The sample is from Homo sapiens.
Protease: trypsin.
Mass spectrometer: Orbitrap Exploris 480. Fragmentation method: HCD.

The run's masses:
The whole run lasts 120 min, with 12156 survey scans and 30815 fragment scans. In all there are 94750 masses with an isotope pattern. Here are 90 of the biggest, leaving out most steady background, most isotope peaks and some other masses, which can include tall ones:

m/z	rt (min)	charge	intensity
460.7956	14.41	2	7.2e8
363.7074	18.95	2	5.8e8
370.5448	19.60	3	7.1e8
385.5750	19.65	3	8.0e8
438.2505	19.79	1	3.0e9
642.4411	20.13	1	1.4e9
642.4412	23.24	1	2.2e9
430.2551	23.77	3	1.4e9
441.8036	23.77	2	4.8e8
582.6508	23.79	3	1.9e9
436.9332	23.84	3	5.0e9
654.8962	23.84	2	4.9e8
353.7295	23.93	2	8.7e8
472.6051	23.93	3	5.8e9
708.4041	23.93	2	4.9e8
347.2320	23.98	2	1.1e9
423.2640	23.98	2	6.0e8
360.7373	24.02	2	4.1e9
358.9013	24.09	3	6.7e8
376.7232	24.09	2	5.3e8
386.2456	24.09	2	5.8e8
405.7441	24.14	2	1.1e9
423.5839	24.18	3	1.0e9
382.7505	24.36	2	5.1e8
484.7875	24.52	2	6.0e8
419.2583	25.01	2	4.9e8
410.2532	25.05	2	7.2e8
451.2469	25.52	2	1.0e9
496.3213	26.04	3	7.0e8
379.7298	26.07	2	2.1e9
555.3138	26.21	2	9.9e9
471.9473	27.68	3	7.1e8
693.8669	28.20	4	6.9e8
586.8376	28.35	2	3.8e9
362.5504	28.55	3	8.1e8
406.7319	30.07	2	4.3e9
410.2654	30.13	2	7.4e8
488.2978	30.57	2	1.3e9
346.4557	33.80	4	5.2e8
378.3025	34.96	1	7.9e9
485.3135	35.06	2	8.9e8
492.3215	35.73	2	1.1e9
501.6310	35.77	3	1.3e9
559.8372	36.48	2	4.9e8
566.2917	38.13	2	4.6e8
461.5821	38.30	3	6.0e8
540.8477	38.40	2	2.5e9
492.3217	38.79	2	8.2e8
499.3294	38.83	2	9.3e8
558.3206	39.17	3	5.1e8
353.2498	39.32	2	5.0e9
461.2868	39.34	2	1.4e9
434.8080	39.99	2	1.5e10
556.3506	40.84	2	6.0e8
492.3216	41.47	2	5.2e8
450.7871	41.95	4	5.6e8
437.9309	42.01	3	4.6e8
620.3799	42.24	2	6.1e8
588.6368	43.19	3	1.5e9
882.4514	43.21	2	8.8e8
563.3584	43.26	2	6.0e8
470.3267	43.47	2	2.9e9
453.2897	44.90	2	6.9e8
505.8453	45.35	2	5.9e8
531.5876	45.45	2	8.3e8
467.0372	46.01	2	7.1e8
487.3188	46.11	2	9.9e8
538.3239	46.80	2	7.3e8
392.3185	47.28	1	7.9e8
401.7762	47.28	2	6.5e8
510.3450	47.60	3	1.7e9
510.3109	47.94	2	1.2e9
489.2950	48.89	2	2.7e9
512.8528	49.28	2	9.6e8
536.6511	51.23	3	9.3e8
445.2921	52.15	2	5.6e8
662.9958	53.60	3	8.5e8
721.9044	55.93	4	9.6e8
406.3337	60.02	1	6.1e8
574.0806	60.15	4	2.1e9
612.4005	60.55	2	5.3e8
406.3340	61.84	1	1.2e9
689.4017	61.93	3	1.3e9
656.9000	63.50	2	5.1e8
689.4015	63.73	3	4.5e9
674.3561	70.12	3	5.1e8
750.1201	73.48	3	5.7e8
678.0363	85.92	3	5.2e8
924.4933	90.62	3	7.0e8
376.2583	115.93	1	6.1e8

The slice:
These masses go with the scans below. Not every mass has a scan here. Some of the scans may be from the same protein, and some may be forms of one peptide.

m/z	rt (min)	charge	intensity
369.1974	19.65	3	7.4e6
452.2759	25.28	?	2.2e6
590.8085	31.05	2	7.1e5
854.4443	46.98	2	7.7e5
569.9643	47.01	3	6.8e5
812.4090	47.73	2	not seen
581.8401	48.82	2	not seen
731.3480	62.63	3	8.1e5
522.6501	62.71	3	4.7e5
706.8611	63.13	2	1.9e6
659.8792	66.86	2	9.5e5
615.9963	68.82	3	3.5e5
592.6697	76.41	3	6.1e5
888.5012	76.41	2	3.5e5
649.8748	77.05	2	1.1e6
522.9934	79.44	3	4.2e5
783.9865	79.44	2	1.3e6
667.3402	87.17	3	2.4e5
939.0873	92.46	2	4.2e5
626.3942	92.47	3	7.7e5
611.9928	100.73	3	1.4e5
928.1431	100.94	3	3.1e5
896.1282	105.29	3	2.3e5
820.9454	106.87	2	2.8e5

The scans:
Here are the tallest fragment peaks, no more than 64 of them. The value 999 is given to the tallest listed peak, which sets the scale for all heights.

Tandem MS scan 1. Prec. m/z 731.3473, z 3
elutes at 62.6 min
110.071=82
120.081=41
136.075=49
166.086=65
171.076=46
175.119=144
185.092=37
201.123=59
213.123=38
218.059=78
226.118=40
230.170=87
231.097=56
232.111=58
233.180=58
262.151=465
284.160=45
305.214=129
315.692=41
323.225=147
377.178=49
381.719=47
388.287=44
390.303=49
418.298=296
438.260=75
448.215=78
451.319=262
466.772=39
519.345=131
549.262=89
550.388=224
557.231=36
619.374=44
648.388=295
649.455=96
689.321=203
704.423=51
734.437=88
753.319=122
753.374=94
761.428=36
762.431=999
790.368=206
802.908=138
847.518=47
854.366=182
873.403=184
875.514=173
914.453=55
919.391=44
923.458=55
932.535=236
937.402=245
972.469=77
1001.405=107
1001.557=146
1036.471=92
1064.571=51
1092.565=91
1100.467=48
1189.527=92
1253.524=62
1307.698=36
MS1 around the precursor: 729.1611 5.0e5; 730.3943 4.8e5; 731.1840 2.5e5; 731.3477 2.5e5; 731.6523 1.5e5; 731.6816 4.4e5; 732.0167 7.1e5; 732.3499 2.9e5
Peaks accounted for: 175.119 y1; 218.059 GC(+57.02) internal; 231.097 TE internal; 262.151 y2; 305.214 whole tag; 377.178 y3; 390.303 a1; 418.298 b1; 448.215 y4; 519.345 b2; 549.262 y5; 648.388 b3; 689.321 y7-CH4SO; 734.437 a4; 753.319 y7; 762.431 b4; 790.368 y8-CH4SO; 847.518 a5; 854.366 y8; 875.514 b5; 932.535 b6; 937.402 y9-CH4SO; 1001.405 y9; 1036.471 y10-CH4SO; 1064.571 a7; 1092.565 b7; 1100.467 y10; 1253.524 y12-CH4SO
Candidate: (+304.21)-ITENIGC(+57.02)VM(+15.99)TGM(+15.99)TADSR (very high, 99%)

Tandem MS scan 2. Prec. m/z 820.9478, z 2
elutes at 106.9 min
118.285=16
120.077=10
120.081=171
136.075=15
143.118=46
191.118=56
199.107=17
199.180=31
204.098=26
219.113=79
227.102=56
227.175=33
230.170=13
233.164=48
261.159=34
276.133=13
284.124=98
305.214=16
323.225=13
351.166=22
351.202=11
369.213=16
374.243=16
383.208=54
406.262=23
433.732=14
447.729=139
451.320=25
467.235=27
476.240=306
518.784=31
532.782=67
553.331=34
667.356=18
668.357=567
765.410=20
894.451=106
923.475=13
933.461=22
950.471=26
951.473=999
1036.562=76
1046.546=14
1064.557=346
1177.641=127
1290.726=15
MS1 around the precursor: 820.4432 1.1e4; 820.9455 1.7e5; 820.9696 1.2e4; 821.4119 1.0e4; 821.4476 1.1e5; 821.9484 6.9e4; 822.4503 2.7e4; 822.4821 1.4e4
Peaks accounted for: 120.081 imm(F); 191.118 FA-CO internal; 199.107 PE-CO internal; 199.180 IL-CO internal; 204.098 y3; 219.113 FA internal; 227.102 PE internal; 227.175 IL internal; 233.164 LF-CO internal; 261.159 LF internal; 276.133 FAG internal; 284.124 PEG internal; 305.214 whole tag; 351.166 y4; 374.243 LLF internal; 406.262 b1; 553.331 b2; 668.357 b3; 765.410 b4; 894.451 b5; 923.475 a6; 933.461 b6-H2O; 951.473 b6; 1036.562 a7; 1046.546 b7-H2O; 1064.557 b7; 1177.641 b8; 1290.726 b9
Candidate: (+304.21)-TFDPEGILLFAGG (very high, 99%)

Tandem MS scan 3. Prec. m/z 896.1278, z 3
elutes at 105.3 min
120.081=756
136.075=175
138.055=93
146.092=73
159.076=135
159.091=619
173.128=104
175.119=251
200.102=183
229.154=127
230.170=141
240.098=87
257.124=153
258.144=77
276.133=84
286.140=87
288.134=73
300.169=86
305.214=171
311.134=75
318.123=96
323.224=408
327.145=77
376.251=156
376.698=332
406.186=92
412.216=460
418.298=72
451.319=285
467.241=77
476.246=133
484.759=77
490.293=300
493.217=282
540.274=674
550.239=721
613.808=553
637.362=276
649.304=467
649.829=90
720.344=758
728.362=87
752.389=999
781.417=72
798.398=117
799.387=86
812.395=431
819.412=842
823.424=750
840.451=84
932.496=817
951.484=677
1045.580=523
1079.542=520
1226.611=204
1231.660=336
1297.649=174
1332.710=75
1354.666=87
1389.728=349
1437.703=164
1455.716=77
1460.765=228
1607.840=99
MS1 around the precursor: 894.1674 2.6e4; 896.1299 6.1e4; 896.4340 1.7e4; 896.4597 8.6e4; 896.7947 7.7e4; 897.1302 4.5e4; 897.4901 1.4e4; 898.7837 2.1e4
Peaks accounted for: 120.081 imm(F); 159.076 GT internal; 159.091 imm(W); 175.119 y1; 200.102 AQ internal; 257.124 QQ internal; 276.133 QF internal; 288.134 TW internal; 300.169 WL internal; 305.214 whole tag; 318.123 y2-NH3; 376.251 b1; 406.186 y3; 490.293 b2; 493.217 y4; 550.239 y5; 637.362 b3; 649.304 y6; 720.344 y7; 752.389 b4; 819.412 y8; 823.424 b5; 932.496 y9; 951.484 b6; 1045.580 y10; 1079.542 b7; 1226.611 b8; 1231.660 y11; 1297.649 b9; 1332.710 y12; 1354.666 b10; 1389.728 y13; 1437.703 b11-H2O; 1455.716 b11; 1460.765 y14; 1607.840 y15
Candidate: (+304.21)-ANFDAQQFAGTWLLVAVGSAC(+57.02)R (very high, 99%)

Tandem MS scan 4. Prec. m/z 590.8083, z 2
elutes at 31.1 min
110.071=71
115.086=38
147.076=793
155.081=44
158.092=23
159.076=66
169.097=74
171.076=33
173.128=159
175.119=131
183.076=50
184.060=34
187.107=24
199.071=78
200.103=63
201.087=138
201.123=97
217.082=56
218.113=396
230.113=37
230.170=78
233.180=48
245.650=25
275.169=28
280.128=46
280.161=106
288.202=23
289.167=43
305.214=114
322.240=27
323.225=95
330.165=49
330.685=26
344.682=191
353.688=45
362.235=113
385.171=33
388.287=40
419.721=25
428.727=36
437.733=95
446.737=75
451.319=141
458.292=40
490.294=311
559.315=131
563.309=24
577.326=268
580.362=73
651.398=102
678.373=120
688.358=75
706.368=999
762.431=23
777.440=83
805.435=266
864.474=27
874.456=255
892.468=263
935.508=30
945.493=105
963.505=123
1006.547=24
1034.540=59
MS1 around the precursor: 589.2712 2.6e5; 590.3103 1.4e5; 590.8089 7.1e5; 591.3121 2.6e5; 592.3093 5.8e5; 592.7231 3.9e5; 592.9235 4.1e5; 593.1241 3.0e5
Peaks accounted for: 147.076 y1; 159.076 SA internal; 169.097 VS-H2O internal; 187.107 VS internal; 199.071 SE-H2O internal; 200.103 y2-H2O; 201.087 y2-NH3; 217.082 SE internal; 218.113 y2; 230.113 SAA internal; 305.214 whole tag; 362.235 b1; 490.294 b2; 559.315 b3-H2O; 577.326 b3; 678.373 a4; 688.358 b4-H2O; 706.368 b4; 777.440 a5; 805.435 b5; 864.474 a6; 874.456 b6-H2O; 892.468 b6; 935.508 a7; 945.493 b7-H2O; 963.505 b7; 1006.547 a8; 1034.540 b8
Candidate: (+304.21)-GQSEVSAAQ (very high, 99%)

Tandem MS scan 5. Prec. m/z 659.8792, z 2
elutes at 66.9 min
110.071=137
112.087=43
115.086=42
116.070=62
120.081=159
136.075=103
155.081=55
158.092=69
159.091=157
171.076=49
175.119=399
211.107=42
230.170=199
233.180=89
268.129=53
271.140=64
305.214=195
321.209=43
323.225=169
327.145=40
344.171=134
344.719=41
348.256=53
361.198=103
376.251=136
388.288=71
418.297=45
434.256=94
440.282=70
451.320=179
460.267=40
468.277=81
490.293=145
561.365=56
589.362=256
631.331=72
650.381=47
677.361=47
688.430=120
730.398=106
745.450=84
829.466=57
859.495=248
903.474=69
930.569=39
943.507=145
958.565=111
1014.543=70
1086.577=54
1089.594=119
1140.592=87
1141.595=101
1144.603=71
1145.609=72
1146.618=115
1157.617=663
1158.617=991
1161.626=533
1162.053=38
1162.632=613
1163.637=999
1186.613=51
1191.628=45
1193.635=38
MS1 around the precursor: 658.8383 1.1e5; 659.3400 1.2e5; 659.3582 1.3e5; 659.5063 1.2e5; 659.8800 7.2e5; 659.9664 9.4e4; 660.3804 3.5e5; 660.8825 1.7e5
Peaks accounted for: 112.087 imm(R-NH3); 158.092 y1-NH3; 159.091 imm(W); 175.119 y1; 271.140 VGN internal; 305.214 whole tag; 344.171 y2-NH3; 348.256 a1; 361.198 y2; 376.251 b1; 460.267 y3; 490.293 b2; 561.365 a3; 589.362 b3; 631.331 y5; 688.430 b4; 730.398 y6; 745.450 b5; 829.466 y7; 859.495 b6; 930.569 a7; 943.507 y8; 958.565 b7
Candidate: (+304.21)-ANVVGNVWR (very high, 99%)

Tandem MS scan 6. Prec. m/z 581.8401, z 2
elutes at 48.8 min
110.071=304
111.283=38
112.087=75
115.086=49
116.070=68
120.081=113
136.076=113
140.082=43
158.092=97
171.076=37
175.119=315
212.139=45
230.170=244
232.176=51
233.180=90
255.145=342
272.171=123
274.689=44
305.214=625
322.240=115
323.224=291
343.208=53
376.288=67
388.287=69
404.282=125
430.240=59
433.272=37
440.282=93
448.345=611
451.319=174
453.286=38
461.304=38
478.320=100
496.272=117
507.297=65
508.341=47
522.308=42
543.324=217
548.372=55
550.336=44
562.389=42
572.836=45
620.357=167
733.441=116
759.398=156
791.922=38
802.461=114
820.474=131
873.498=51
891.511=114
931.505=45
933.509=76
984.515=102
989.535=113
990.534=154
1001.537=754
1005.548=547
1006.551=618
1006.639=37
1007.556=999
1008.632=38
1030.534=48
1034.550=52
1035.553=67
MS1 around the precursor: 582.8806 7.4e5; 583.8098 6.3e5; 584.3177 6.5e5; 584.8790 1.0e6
Peaks accounted for: 112.087 imm(R-NH3); 158.092 y1-NH3; 175.119 y1; 255.145 y2-NH3; 272.171 y2; 305.214 whole tag; 343.208 y3; 376.288 a1; 404.282 b1; 430.240 y4; 543.324 y5; 572.836 parent-H2O++; 620.357 b3; 733.441 b4; 759.398 y7; 802.461 b5-H2O; 820.474 b5; 873.498 b6-H2O; 891.511 b6
Candidate: (+304.21)-VSELSAPR (very high, 99%)

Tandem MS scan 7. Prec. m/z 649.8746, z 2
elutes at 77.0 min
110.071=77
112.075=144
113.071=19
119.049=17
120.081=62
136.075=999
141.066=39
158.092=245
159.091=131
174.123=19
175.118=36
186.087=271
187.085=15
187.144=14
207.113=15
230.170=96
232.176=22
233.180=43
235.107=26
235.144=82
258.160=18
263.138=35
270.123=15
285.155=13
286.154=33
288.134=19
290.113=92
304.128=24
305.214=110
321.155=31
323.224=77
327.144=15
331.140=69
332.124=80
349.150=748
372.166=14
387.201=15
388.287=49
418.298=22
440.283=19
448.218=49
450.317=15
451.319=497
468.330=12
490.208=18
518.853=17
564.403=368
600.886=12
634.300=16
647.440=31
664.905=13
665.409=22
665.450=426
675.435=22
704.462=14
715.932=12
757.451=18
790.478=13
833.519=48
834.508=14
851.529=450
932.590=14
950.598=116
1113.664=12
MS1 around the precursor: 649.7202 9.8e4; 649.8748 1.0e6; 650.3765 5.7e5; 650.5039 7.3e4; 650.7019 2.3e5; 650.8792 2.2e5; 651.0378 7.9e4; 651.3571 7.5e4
Peaks accounted for: 136.075 imm(Y); 158.092 a2; 159.091 imm(W); 186.087 b2; 207.113 AY-CO internal; 235.107 AY internal; 235.144 YV-CO internal; 258.160 VW-CO internal; 263.138 YV internal; 270.123 WT-H2O internal; 286.154 VW internal; 288.134 WT internal; 305.214 whole tag; 321.155 a3; 331.140 b3-H2O; 332.124 b3-NH3; 349.150 b3; 387.201 VWT internal; 448.218 b4; 451.319 y1; 564.403 y2; 634.300 b5; 647.440 y3-H2O; 665.450 y3; 833.519 y4-H2O; 834.508 y4-NH3; 851.529 y4; 932.590 y5-H2O; 950.598 y5; 1113.664 y6
Candidate: NAYVWTLK(+304.21) (very high, 99%)

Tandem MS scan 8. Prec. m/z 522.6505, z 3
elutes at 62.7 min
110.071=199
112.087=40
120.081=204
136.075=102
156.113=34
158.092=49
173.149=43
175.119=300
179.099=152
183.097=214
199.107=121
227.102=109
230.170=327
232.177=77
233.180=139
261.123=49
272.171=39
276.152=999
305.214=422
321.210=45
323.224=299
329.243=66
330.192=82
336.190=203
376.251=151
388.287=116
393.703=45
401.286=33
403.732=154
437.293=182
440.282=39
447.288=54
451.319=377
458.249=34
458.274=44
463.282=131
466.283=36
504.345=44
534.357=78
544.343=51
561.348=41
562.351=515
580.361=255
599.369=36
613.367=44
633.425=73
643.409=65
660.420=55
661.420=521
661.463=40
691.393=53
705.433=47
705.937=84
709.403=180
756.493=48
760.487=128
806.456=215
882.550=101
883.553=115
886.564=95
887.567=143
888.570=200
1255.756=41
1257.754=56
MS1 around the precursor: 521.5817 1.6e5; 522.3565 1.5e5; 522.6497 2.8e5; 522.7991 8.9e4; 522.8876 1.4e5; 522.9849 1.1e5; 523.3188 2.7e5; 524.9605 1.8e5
Peaks accounted for: 305.214 whole tag; 376.251 b1; 403.732 y4++; 451.319 y1; 463.282 b2; 534.357 a3; 544.343 b3-H2O; 562.351 b3; 580.361 y2; 633.425 a4; 643.409 b4-H2O; 661.420 b4; 691.393 y3-H2O; 709.403 y3; 760.487 b5; 806.456 y4
Candidate: (+304.21)-ASVVVPEEK(+304.21) (very high, 99%)

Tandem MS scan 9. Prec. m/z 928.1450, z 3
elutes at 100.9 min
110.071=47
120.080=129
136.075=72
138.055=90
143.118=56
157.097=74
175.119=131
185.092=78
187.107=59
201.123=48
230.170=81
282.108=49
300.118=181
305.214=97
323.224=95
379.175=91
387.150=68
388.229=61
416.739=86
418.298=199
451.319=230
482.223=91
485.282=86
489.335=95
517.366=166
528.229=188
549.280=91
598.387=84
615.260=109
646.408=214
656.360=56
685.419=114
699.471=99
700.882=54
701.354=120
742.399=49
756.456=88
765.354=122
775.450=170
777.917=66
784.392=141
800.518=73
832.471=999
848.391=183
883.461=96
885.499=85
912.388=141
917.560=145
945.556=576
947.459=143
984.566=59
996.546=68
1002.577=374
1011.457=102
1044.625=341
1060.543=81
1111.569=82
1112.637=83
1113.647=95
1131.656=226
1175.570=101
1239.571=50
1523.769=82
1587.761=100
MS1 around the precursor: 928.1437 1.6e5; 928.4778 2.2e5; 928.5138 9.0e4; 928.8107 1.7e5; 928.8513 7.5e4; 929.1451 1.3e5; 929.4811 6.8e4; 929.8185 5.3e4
Peaks accounted for: 157.097 SP-CO internal; 175.119 y1; 185.092 SP internal; 187.107 VS internal; 282.108 PSD-H2O internal; 300.118 PSD internal; 305.214 whole tag; 379.175 y3; 387.150 SPSD internal; 418.298 b1; 485.282 y5-CH4SO; 517.366 b2; 528.229 PSDLD internal; 549.280 y5; 646.408 b3; 701.354 y7-CH4SO; 765.354 y7; 775.450 b4; 832.471 b5; 848.391 y8-CH4SO; 912.388 y8; 917.560 a6; 945.556 b6; 947.459 y9-CH4SO; 1011.457 y9; 1044.625 b7; 1060.543 y10-CH4SO; 1113.647 b8-H2O; 1131.656 b8; 1175.570 y11-CH4SO; 1239.571 y11; 1587.761 y15-CH4SO
Candidate: (+304.21)-LVEEGIVSPSDLDLVM(+15.99)SEGLGM(+15.99)R (very high, 99%)

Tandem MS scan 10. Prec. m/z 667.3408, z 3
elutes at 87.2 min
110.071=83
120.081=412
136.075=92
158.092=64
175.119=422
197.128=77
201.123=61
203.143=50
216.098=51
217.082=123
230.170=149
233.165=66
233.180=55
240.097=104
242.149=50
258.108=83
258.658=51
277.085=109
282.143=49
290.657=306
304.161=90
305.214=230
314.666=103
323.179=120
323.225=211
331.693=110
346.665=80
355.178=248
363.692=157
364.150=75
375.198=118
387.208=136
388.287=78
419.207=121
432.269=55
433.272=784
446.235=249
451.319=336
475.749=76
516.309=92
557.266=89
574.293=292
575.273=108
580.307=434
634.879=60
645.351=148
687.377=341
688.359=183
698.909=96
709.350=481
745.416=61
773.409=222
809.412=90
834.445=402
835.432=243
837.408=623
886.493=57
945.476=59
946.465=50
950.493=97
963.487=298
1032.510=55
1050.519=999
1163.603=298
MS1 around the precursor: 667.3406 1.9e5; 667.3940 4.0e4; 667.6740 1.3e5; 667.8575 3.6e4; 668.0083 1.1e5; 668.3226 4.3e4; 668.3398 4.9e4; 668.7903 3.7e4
Peaks accounted for: 120.081 imm(F); 158.092 y1-NH3; 175.119 y1; 201.123 IS internal; 216.098 SQ internal; 240.097 EQ-H2O internal; 242.149 QI internal; 258.108 EQ internal; 277.085 M(+15.99)E internal; 304.161 y2; 305.214 whole tag; 375.198 y3; 433.272 b1; 446.235 y4; 516.309 b2-CH4SO; 557.266 y5-NH3; 574.293 y5; 580.307 b2; 645.351 b3-CH4SO; 687.377 y6; 709.350 b3; 773.409 b4-CH4SO; 809.412 a4; 834.445 y7; 837.408 b4; 886.493 b5-CH4SO; 945.476 y8-NH3; 950.493 b5; 1032.510 y9-NH3
Candidate: (+304.21)-QM(+15.99)EQISQFLQAAER at M+1 (high, 90%)

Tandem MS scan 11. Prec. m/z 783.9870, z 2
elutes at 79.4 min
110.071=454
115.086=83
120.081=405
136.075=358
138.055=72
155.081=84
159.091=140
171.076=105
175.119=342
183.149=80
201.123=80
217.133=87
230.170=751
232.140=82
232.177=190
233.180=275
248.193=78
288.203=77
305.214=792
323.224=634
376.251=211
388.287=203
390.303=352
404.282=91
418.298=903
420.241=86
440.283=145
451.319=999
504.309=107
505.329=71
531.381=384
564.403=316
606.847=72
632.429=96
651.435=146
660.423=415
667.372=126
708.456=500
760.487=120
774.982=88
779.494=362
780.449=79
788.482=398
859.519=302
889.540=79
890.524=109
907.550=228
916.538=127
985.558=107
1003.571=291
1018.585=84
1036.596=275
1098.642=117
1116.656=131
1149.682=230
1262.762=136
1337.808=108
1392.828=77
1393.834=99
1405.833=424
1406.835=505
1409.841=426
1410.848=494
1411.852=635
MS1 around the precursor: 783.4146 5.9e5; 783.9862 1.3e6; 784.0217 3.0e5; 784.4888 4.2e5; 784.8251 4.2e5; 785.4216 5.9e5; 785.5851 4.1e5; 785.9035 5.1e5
Peaks accounted for: 201.123 SL internal; 305.214 whole tag; 390.303 a1; 418.298 b1; 451.319 y1; 531.381 b2; 564.403 y2; 632.429 a3; 651.435 y3; 660.423 b3; 708.456 y4; 760.487 a4; 774.982 parent-H2O++; 779.494 y5; 788.482 b4; 859.519 b5; 889.540 y6-H2O; 890.524 y6-NH3; 907.550 y6; 916.538 b6; 985.558 b7-H2O; 1003.571 b7; 1018.585 y7-H2O; 1036.596 y7; 1098.642 b8-H2O; 1116.656 b8; 1149.682 y8
Candidate: (+304.21)-LLEQAGSLK(+304.21) (very high, 99%)

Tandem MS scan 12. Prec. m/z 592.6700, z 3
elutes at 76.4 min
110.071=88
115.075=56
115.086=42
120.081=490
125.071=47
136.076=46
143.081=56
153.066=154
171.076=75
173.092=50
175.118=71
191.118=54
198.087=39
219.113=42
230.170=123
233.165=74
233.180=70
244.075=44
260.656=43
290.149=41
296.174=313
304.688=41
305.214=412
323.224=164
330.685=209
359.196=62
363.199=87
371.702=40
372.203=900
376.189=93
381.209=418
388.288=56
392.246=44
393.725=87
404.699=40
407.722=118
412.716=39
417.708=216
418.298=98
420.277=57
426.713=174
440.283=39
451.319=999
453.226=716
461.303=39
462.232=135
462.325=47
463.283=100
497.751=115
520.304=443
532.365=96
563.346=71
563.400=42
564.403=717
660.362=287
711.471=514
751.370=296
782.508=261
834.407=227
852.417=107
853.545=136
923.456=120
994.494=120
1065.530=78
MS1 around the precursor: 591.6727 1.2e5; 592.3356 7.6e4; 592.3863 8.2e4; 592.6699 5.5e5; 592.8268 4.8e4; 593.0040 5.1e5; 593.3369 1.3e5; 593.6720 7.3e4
Peaks accounted for: 115.086 AA-CO internal; 120.081 imm(F); 143.081 AA internal; 173.092 TA internal; 191.118 AF-CO internal; 219.113 AF internal; 290.149 AAF internal; 305.214 whole tag; 392.246 b1; 451.319 y1; 463.283 b2; 520.304 b3; 564.403 y2; 711.471 y3; 751.370 b5; 782.508 y4; 834.407 b6-H2O; 852.417 b6; 853.545 y5; 923.456 b7; 994.494 b8; 1065.530 b9
Candidate: (+304.21)-SAGAC(+57.02)TAAAFLK(+304.21) (very high, 99%)

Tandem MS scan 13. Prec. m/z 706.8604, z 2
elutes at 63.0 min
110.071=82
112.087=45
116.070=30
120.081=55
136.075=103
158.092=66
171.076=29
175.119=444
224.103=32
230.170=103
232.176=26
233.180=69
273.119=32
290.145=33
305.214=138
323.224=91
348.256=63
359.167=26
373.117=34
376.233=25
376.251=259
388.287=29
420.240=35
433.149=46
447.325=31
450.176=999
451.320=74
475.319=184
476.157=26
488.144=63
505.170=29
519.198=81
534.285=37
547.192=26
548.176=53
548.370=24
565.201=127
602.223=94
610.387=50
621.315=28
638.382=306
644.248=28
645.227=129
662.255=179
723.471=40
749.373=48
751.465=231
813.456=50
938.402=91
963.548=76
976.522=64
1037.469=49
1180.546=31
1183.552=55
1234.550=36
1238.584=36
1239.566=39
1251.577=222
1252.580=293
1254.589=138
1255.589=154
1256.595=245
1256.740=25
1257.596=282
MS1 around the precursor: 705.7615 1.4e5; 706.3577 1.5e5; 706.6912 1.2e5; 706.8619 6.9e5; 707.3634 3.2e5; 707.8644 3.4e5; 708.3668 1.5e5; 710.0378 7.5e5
Peaks accounted for: 112.087 imm(R-NH3); 136.075 imm(Y); 158.092 y1-NH3; 175.119 y1; 273.119 y2-NH3; 290.145 y2; 305.214 whole tag; 348.256 a1; 373.117 PN(+0.98)C(+57.02) internal; 376.251 b1; 433.149 y3-NH3; 447.325 a2; 450.176 y3; 475.319 b2; 488.144 PN(+0.98)C(+57.02)D internal; 547.192 y4-H2O; 548.176 y4-NH3; 565.201 y4; 610.387 a3; 638.382 b3; 644.248 y5-H2O; 645.227 y5-NH3; 662.255 y5; 723.471 a4; 751.465 b4; 938.402 y7; 963.548 b6; 1037.469 y8
Candidate: (+304.21)-AVYLPN(+0.98)C(+57.02)DR (very high, 99%)

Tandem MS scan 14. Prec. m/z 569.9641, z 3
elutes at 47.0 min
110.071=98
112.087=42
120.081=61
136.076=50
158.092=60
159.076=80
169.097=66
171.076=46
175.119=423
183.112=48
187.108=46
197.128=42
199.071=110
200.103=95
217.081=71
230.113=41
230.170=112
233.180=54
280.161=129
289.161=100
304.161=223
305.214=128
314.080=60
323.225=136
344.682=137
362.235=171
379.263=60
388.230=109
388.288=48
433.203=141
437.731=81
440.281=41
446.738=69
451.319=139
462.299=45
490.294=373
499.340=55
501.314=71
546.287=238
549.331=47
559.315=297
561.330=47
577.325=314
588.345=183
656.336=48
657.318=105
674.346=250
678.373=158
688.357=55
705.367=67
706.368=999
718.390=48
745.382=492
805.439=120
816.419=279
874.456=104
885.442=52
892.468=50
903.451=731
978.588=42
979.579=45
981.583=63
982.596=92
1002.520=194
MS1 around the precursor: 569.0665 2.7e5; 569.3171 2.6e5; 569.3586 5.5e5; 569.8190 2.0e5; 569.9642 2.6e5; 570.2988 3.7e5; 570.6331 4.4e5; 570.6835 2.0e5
Relative to scan 4, the neutral mass is about 527.27 Da heavier. Shared peaks include scan 4's b1, b2, b3, b4, b5 and b6. Shifted by that mass: scan 4's y1 to 674.346 (y5 here), y2 to 745.382 (y6 here).
Peaks accounted for: 112.087 imm(R-NH3); 158.092 y1-NH3; 159.076 SA internal; 169.097 VS-H2O internal; 175.119 y1; 187.108 VS internal; 199.071 SE-H2O internal; 200.103 AQ internal; 217.081 SE internal; 230.113 SAA internal; 304.161 y2; 305.214 whole tag; 362.235 b1; 433.203 y3; 462.299 a2; 490.294 b2; 546.287 y4; 549.331 a3; 559.315 b3-H2O; 577.325 b3; 656.336 y5-H2O; 657.318 y5-NH3; 674.346 y5; 678.373 a4; 688.357 b4-H2O; 706.368 b4; 745.382 y6; 805.439 b5; 816.419 y7; 874.456 b6-H2O; 885.442 y8-H2O; 892.468 b6; 903.451 y8; 1002.520 y9
Candidate: (+304.21)-GQSEVSAAQLQ(+0.98)ER (very high, 99%)

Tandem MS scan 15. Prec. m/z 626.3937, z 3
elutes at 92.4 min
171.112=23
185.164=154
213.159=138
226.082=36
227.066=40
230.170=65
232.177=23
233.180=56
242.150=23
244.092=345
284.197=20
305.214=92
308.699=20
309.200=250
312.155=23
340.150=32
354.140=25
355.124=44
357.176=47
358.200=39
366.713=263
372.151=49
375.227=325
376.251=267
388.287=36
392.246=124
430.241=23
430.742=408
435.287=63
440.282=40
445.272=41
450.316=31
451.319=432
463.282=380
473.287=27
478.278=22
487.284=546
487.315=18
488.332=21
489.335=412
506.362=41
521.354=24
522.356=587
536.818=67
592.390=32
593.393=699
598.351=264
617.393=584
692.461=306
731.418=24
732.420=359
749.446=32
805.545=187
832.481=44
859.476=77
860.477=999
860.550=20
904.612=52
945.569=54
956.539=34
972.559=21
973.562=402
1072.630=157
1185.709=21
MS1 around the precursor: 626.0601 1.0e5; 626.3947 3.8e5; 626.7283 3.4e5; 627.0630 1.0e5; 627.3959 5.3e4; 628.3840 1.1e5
Peaks accounted for: 171.112 VA internal; 185.164 LV-CO internal; 213.159 LV internal; 242.150 LQ internal; 244.092 QD internal; 284.197 LVA internal; 305.214 whole tag; 357.176 LQD internal; 372.151 QDQ internal; 376.251 b1; 451.319 y1; 489.335 b2; 522.356 y2; 593.393 y3; 617.393 b3; 692.461 y4; 732.420 b4; 805.545 y5; 832.481 a5; 860.477 b5; 904.612 y6; 945.569 a6; 956.539 b6-NH3; 973.562 b6; 1072.630 b7; 1185.709 b8
Candidate: (+304.21)-ALQDQLVLVAAK(+304.21) (very high, 99%)

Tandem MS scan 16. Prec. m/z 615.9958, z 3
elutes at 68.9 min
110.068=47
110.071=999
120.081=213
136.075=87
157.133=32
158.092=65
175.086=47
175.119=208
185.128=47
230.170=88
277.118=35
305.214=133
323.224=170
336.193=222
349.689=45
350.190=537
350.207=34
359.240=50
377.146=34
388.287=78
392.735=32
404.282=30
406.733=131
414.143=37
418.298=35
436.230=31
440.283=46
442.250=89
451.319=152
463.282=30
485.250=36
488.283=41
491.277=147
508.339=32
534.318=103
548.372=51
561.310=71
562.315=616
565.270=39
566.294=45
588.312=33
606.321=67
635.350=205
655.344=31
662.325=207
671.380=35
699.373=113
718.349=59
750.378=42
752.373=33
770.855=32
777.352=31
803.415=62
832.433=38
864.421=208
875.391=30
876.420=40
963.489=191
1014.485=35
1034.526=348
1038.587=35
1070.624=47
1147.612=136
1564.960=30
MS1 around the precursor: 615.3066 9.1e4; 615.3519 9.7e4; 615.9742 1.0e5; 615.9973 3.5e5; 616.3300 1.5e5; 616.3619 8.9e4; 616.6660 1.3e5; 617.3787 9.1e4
Peaks accounted for: 110.071 imm(H); 120.081 imm(F); 157.133 LA-CO internal; 158.092 y1-NH3; 175.119 y1; 185.128 LA internal; 277.118 FE internal; 305.214 whole tag; 350.190 b4++; 359.240 y3; 377.146 NDF internal; 406.733 b5++; 442.250 b6++; 463.282 a2; 488.283 y4; 491.277 b2; 534.318 a3; 562.315 b3; 606.321 b9++; 635.350 y5; 671.380 a4; 699.373 b4; 750.378 y6; 864.421 y7; 963.489 y8; 1034.526 y9; 1147.612 y10
Candidate: (+304.21)-GEAHLAVNDFELAR (very high, 99%)

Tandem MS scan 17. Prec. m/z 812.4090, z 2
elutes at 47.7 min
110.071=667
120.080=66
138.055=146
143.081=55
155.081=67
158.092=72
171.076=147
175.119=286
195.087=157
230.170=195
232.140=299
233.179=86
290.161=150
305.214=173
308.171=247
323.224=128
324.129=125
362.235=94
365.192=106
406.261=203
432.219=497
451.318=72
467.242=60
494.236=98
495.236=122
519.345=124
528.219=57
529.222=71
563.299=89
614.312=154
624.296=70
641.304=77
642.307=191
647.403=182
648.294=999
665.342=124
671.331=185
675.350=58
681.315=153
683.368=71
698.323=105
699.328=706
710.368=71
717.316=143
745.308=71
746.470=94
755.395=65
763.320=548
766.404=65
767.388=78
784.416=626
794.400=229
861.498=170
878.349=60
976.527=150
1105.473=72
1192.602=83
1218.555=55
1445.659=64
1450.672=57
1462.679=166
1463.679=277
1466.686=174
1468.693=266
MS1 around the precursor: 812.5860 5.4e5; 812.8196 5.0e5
Peaks accounted for: 158.092 y1-NH3; 175.119 y1; 232.140 y2; 305.214 whole tag; 406.261 b1; 432.219 y4; 519.345 b2; 647.403 b3; 648.294 y6; 745.308 y7-H2O; 746.470 b4; 763.320 y7; 861.498 b5; 878.349 y8; 976.527 b6; 1105.473 y10; 1192.602 b8; 1218.555 y11
Candidate: (+304.21)-TIQVDN(+0.98)TDAEGR (very high, 99%)

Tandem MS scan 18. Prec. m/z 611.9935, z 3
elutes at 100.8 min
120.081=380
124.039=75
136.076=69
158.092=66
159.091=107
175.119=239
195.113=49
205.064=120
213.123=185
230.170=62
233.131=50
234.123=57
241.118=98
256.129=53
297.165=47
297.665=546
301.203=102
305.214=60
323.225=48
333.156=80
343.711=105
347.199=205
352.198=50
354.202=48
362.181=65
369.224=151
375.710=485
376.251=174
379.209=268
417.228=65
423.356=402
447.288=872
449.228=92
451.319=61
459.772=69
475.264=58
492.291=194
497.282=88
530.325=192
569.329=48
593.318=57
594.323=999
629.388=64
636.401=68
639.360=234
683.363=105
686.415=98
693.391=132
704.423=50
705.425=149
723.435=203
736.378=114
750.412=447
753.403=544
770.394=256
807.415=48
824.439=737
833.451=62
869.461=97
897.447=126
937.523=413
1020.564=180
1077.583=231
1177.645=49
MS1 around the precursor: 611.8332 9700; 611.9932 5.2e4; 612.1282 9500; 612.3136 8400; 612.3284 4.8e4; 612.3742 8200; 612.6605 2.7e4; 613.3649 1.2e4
Peaks accounted for: 120.081 imm(F); 158.092 y1-NH3; 175.119 y1; 205.064 GM(+15.99) internal; 305.214 whole tag; 333.156 ANF internal; 362.181 y3-NH3; 376.251 b1; 379.209 y3; 447.288 b2; 475.264 y4-NH3; 492.291 y4; 530.325 b3-CH4SO; 594.323 b3; 629.388 b4-CH4SO; 639.360 y5; 686.415 b5-CH4SO; 693.391 b4; 736.378 y6-NH3; 750.412 b5; 753.403 y6; 807.415 y7-NH3; 824.439 y7; 833.451 b6-CH4SO; 897.447 b6; 937.523 y8; 1020.564 y9-CH4SO; 1077.583 y10-CH4SO
Candidate: (+304.21)-AAM(+15.99)VGM(+15.99)LANFLGFR (very high, 99%)

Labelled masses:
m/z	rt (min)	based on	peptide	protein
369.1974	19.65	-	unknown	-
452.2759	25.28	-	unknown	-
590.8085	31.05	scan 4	(+304.21)-GQSEVSAAQ	GAS6
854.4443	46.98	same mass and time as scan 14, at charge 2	(+304.21)-GQSEVSAAQLQ(+0.98)ER	GAS6
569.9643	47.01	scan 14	(+304.21)-GQSEVSAAQLQ(+0.98)ER	GAS6
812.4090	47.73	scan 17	(+304.21)-TIQVDN(+0.98)TDAEGR	LAP3
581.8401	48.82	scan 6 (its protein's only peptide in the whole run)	(+304.21)-VSELSAPR	SLC25A20 (rests on one peptide)
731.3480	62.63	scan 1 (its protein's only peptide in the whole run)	(+304.21)-ITENIGC(+57.02)VM(+15.99)TGM(+15.99)TADSR	PSMA6 (rests on one peptide)
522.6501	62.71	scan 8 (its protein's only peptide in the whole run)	(+304.21)-ASVVVPEEK(+304.21)	EXT2 (rests on one peptide)
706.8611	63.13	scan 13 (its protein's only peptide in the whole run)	(+304.21)-AVYLPN(+0.98)C(+57.02)DR	IGFBP5 (rests on one peptide)
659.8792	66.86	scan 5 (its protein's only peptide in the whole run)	(+304.21)-ANVVGNVWR	MOGS (rests on one peptide)
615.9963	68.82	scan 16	(+304.21)-GEAHLAVNDFELAR	FKBP4
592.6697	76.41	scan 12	(+304.21)-SAGAC(+57.02)TAAAFLK(+304.21)	LAP3
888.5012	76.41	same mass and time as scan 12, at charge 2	(+304.21)-SAGAC(+57.02)TAAAFLK(+304.21)	LAP3
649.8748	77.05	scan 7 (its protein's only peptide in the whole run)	NAYVWTLK(+304.21)	ARPC1B (rests on one peptide)
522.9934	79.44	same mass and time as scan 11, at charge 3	(+304.21)-LLEQAGSLK(+304.21)	CRYL1
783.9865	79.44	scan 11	(+304.21)-LLEQAGSLK(+304.21)	CRYL1
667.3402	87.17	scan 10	(+304.21)-QM(+15.99)EQISQFLQAAER at M+1	TAGLN2
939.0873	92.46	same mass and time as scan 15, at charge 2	(+304.21)-ALQDQLVLVAAK(+304.21)	AGT
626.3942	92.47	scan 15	(+304.21)-ALQDQLVLVAAK(+304.21)	AGT
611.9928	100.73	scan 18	(+304.21)-AAM(+15.99)VGM(+15.99)LANFLGFR	AGT
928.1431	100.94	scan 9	(+304.21)-LVEEGIVSPSDLDLVM(+15.99)SEGLGM(+15.99)R	CRYL1
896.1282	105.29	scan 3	(+304.21)-ANFDAQQFAGTWLLVAVGSAC(+57.02)R	C8G
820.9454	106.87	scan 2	(+304.21)-TFDPEGILLFAGG	GAS6

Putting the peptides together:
- Scans 2, 4 and 14: 3 peptides of Growth arrest-specific protein 6 (GAS6, Q14393). These scans cover residues 327-339 and 595-607 of its 678 residues.
- Scans 9 and 11: 2 peptides of Lambda-crystallin homolog (CRYL1, Q9Y2S2). These scans cover residues 55-63 and 209-231 of its 319 residues.
- Scans 12 and 17: 2 peptides of Cytosol aminopeptidase (LAP3, P28838). These scans cover residues 357-368 and 458-469 of its 519 residues.
- Scans 15 and 18: 2 peptides of Angiotensinogen (AGT, P01019). These scans cover residues 74-85 and 94-107 of its 476 residues.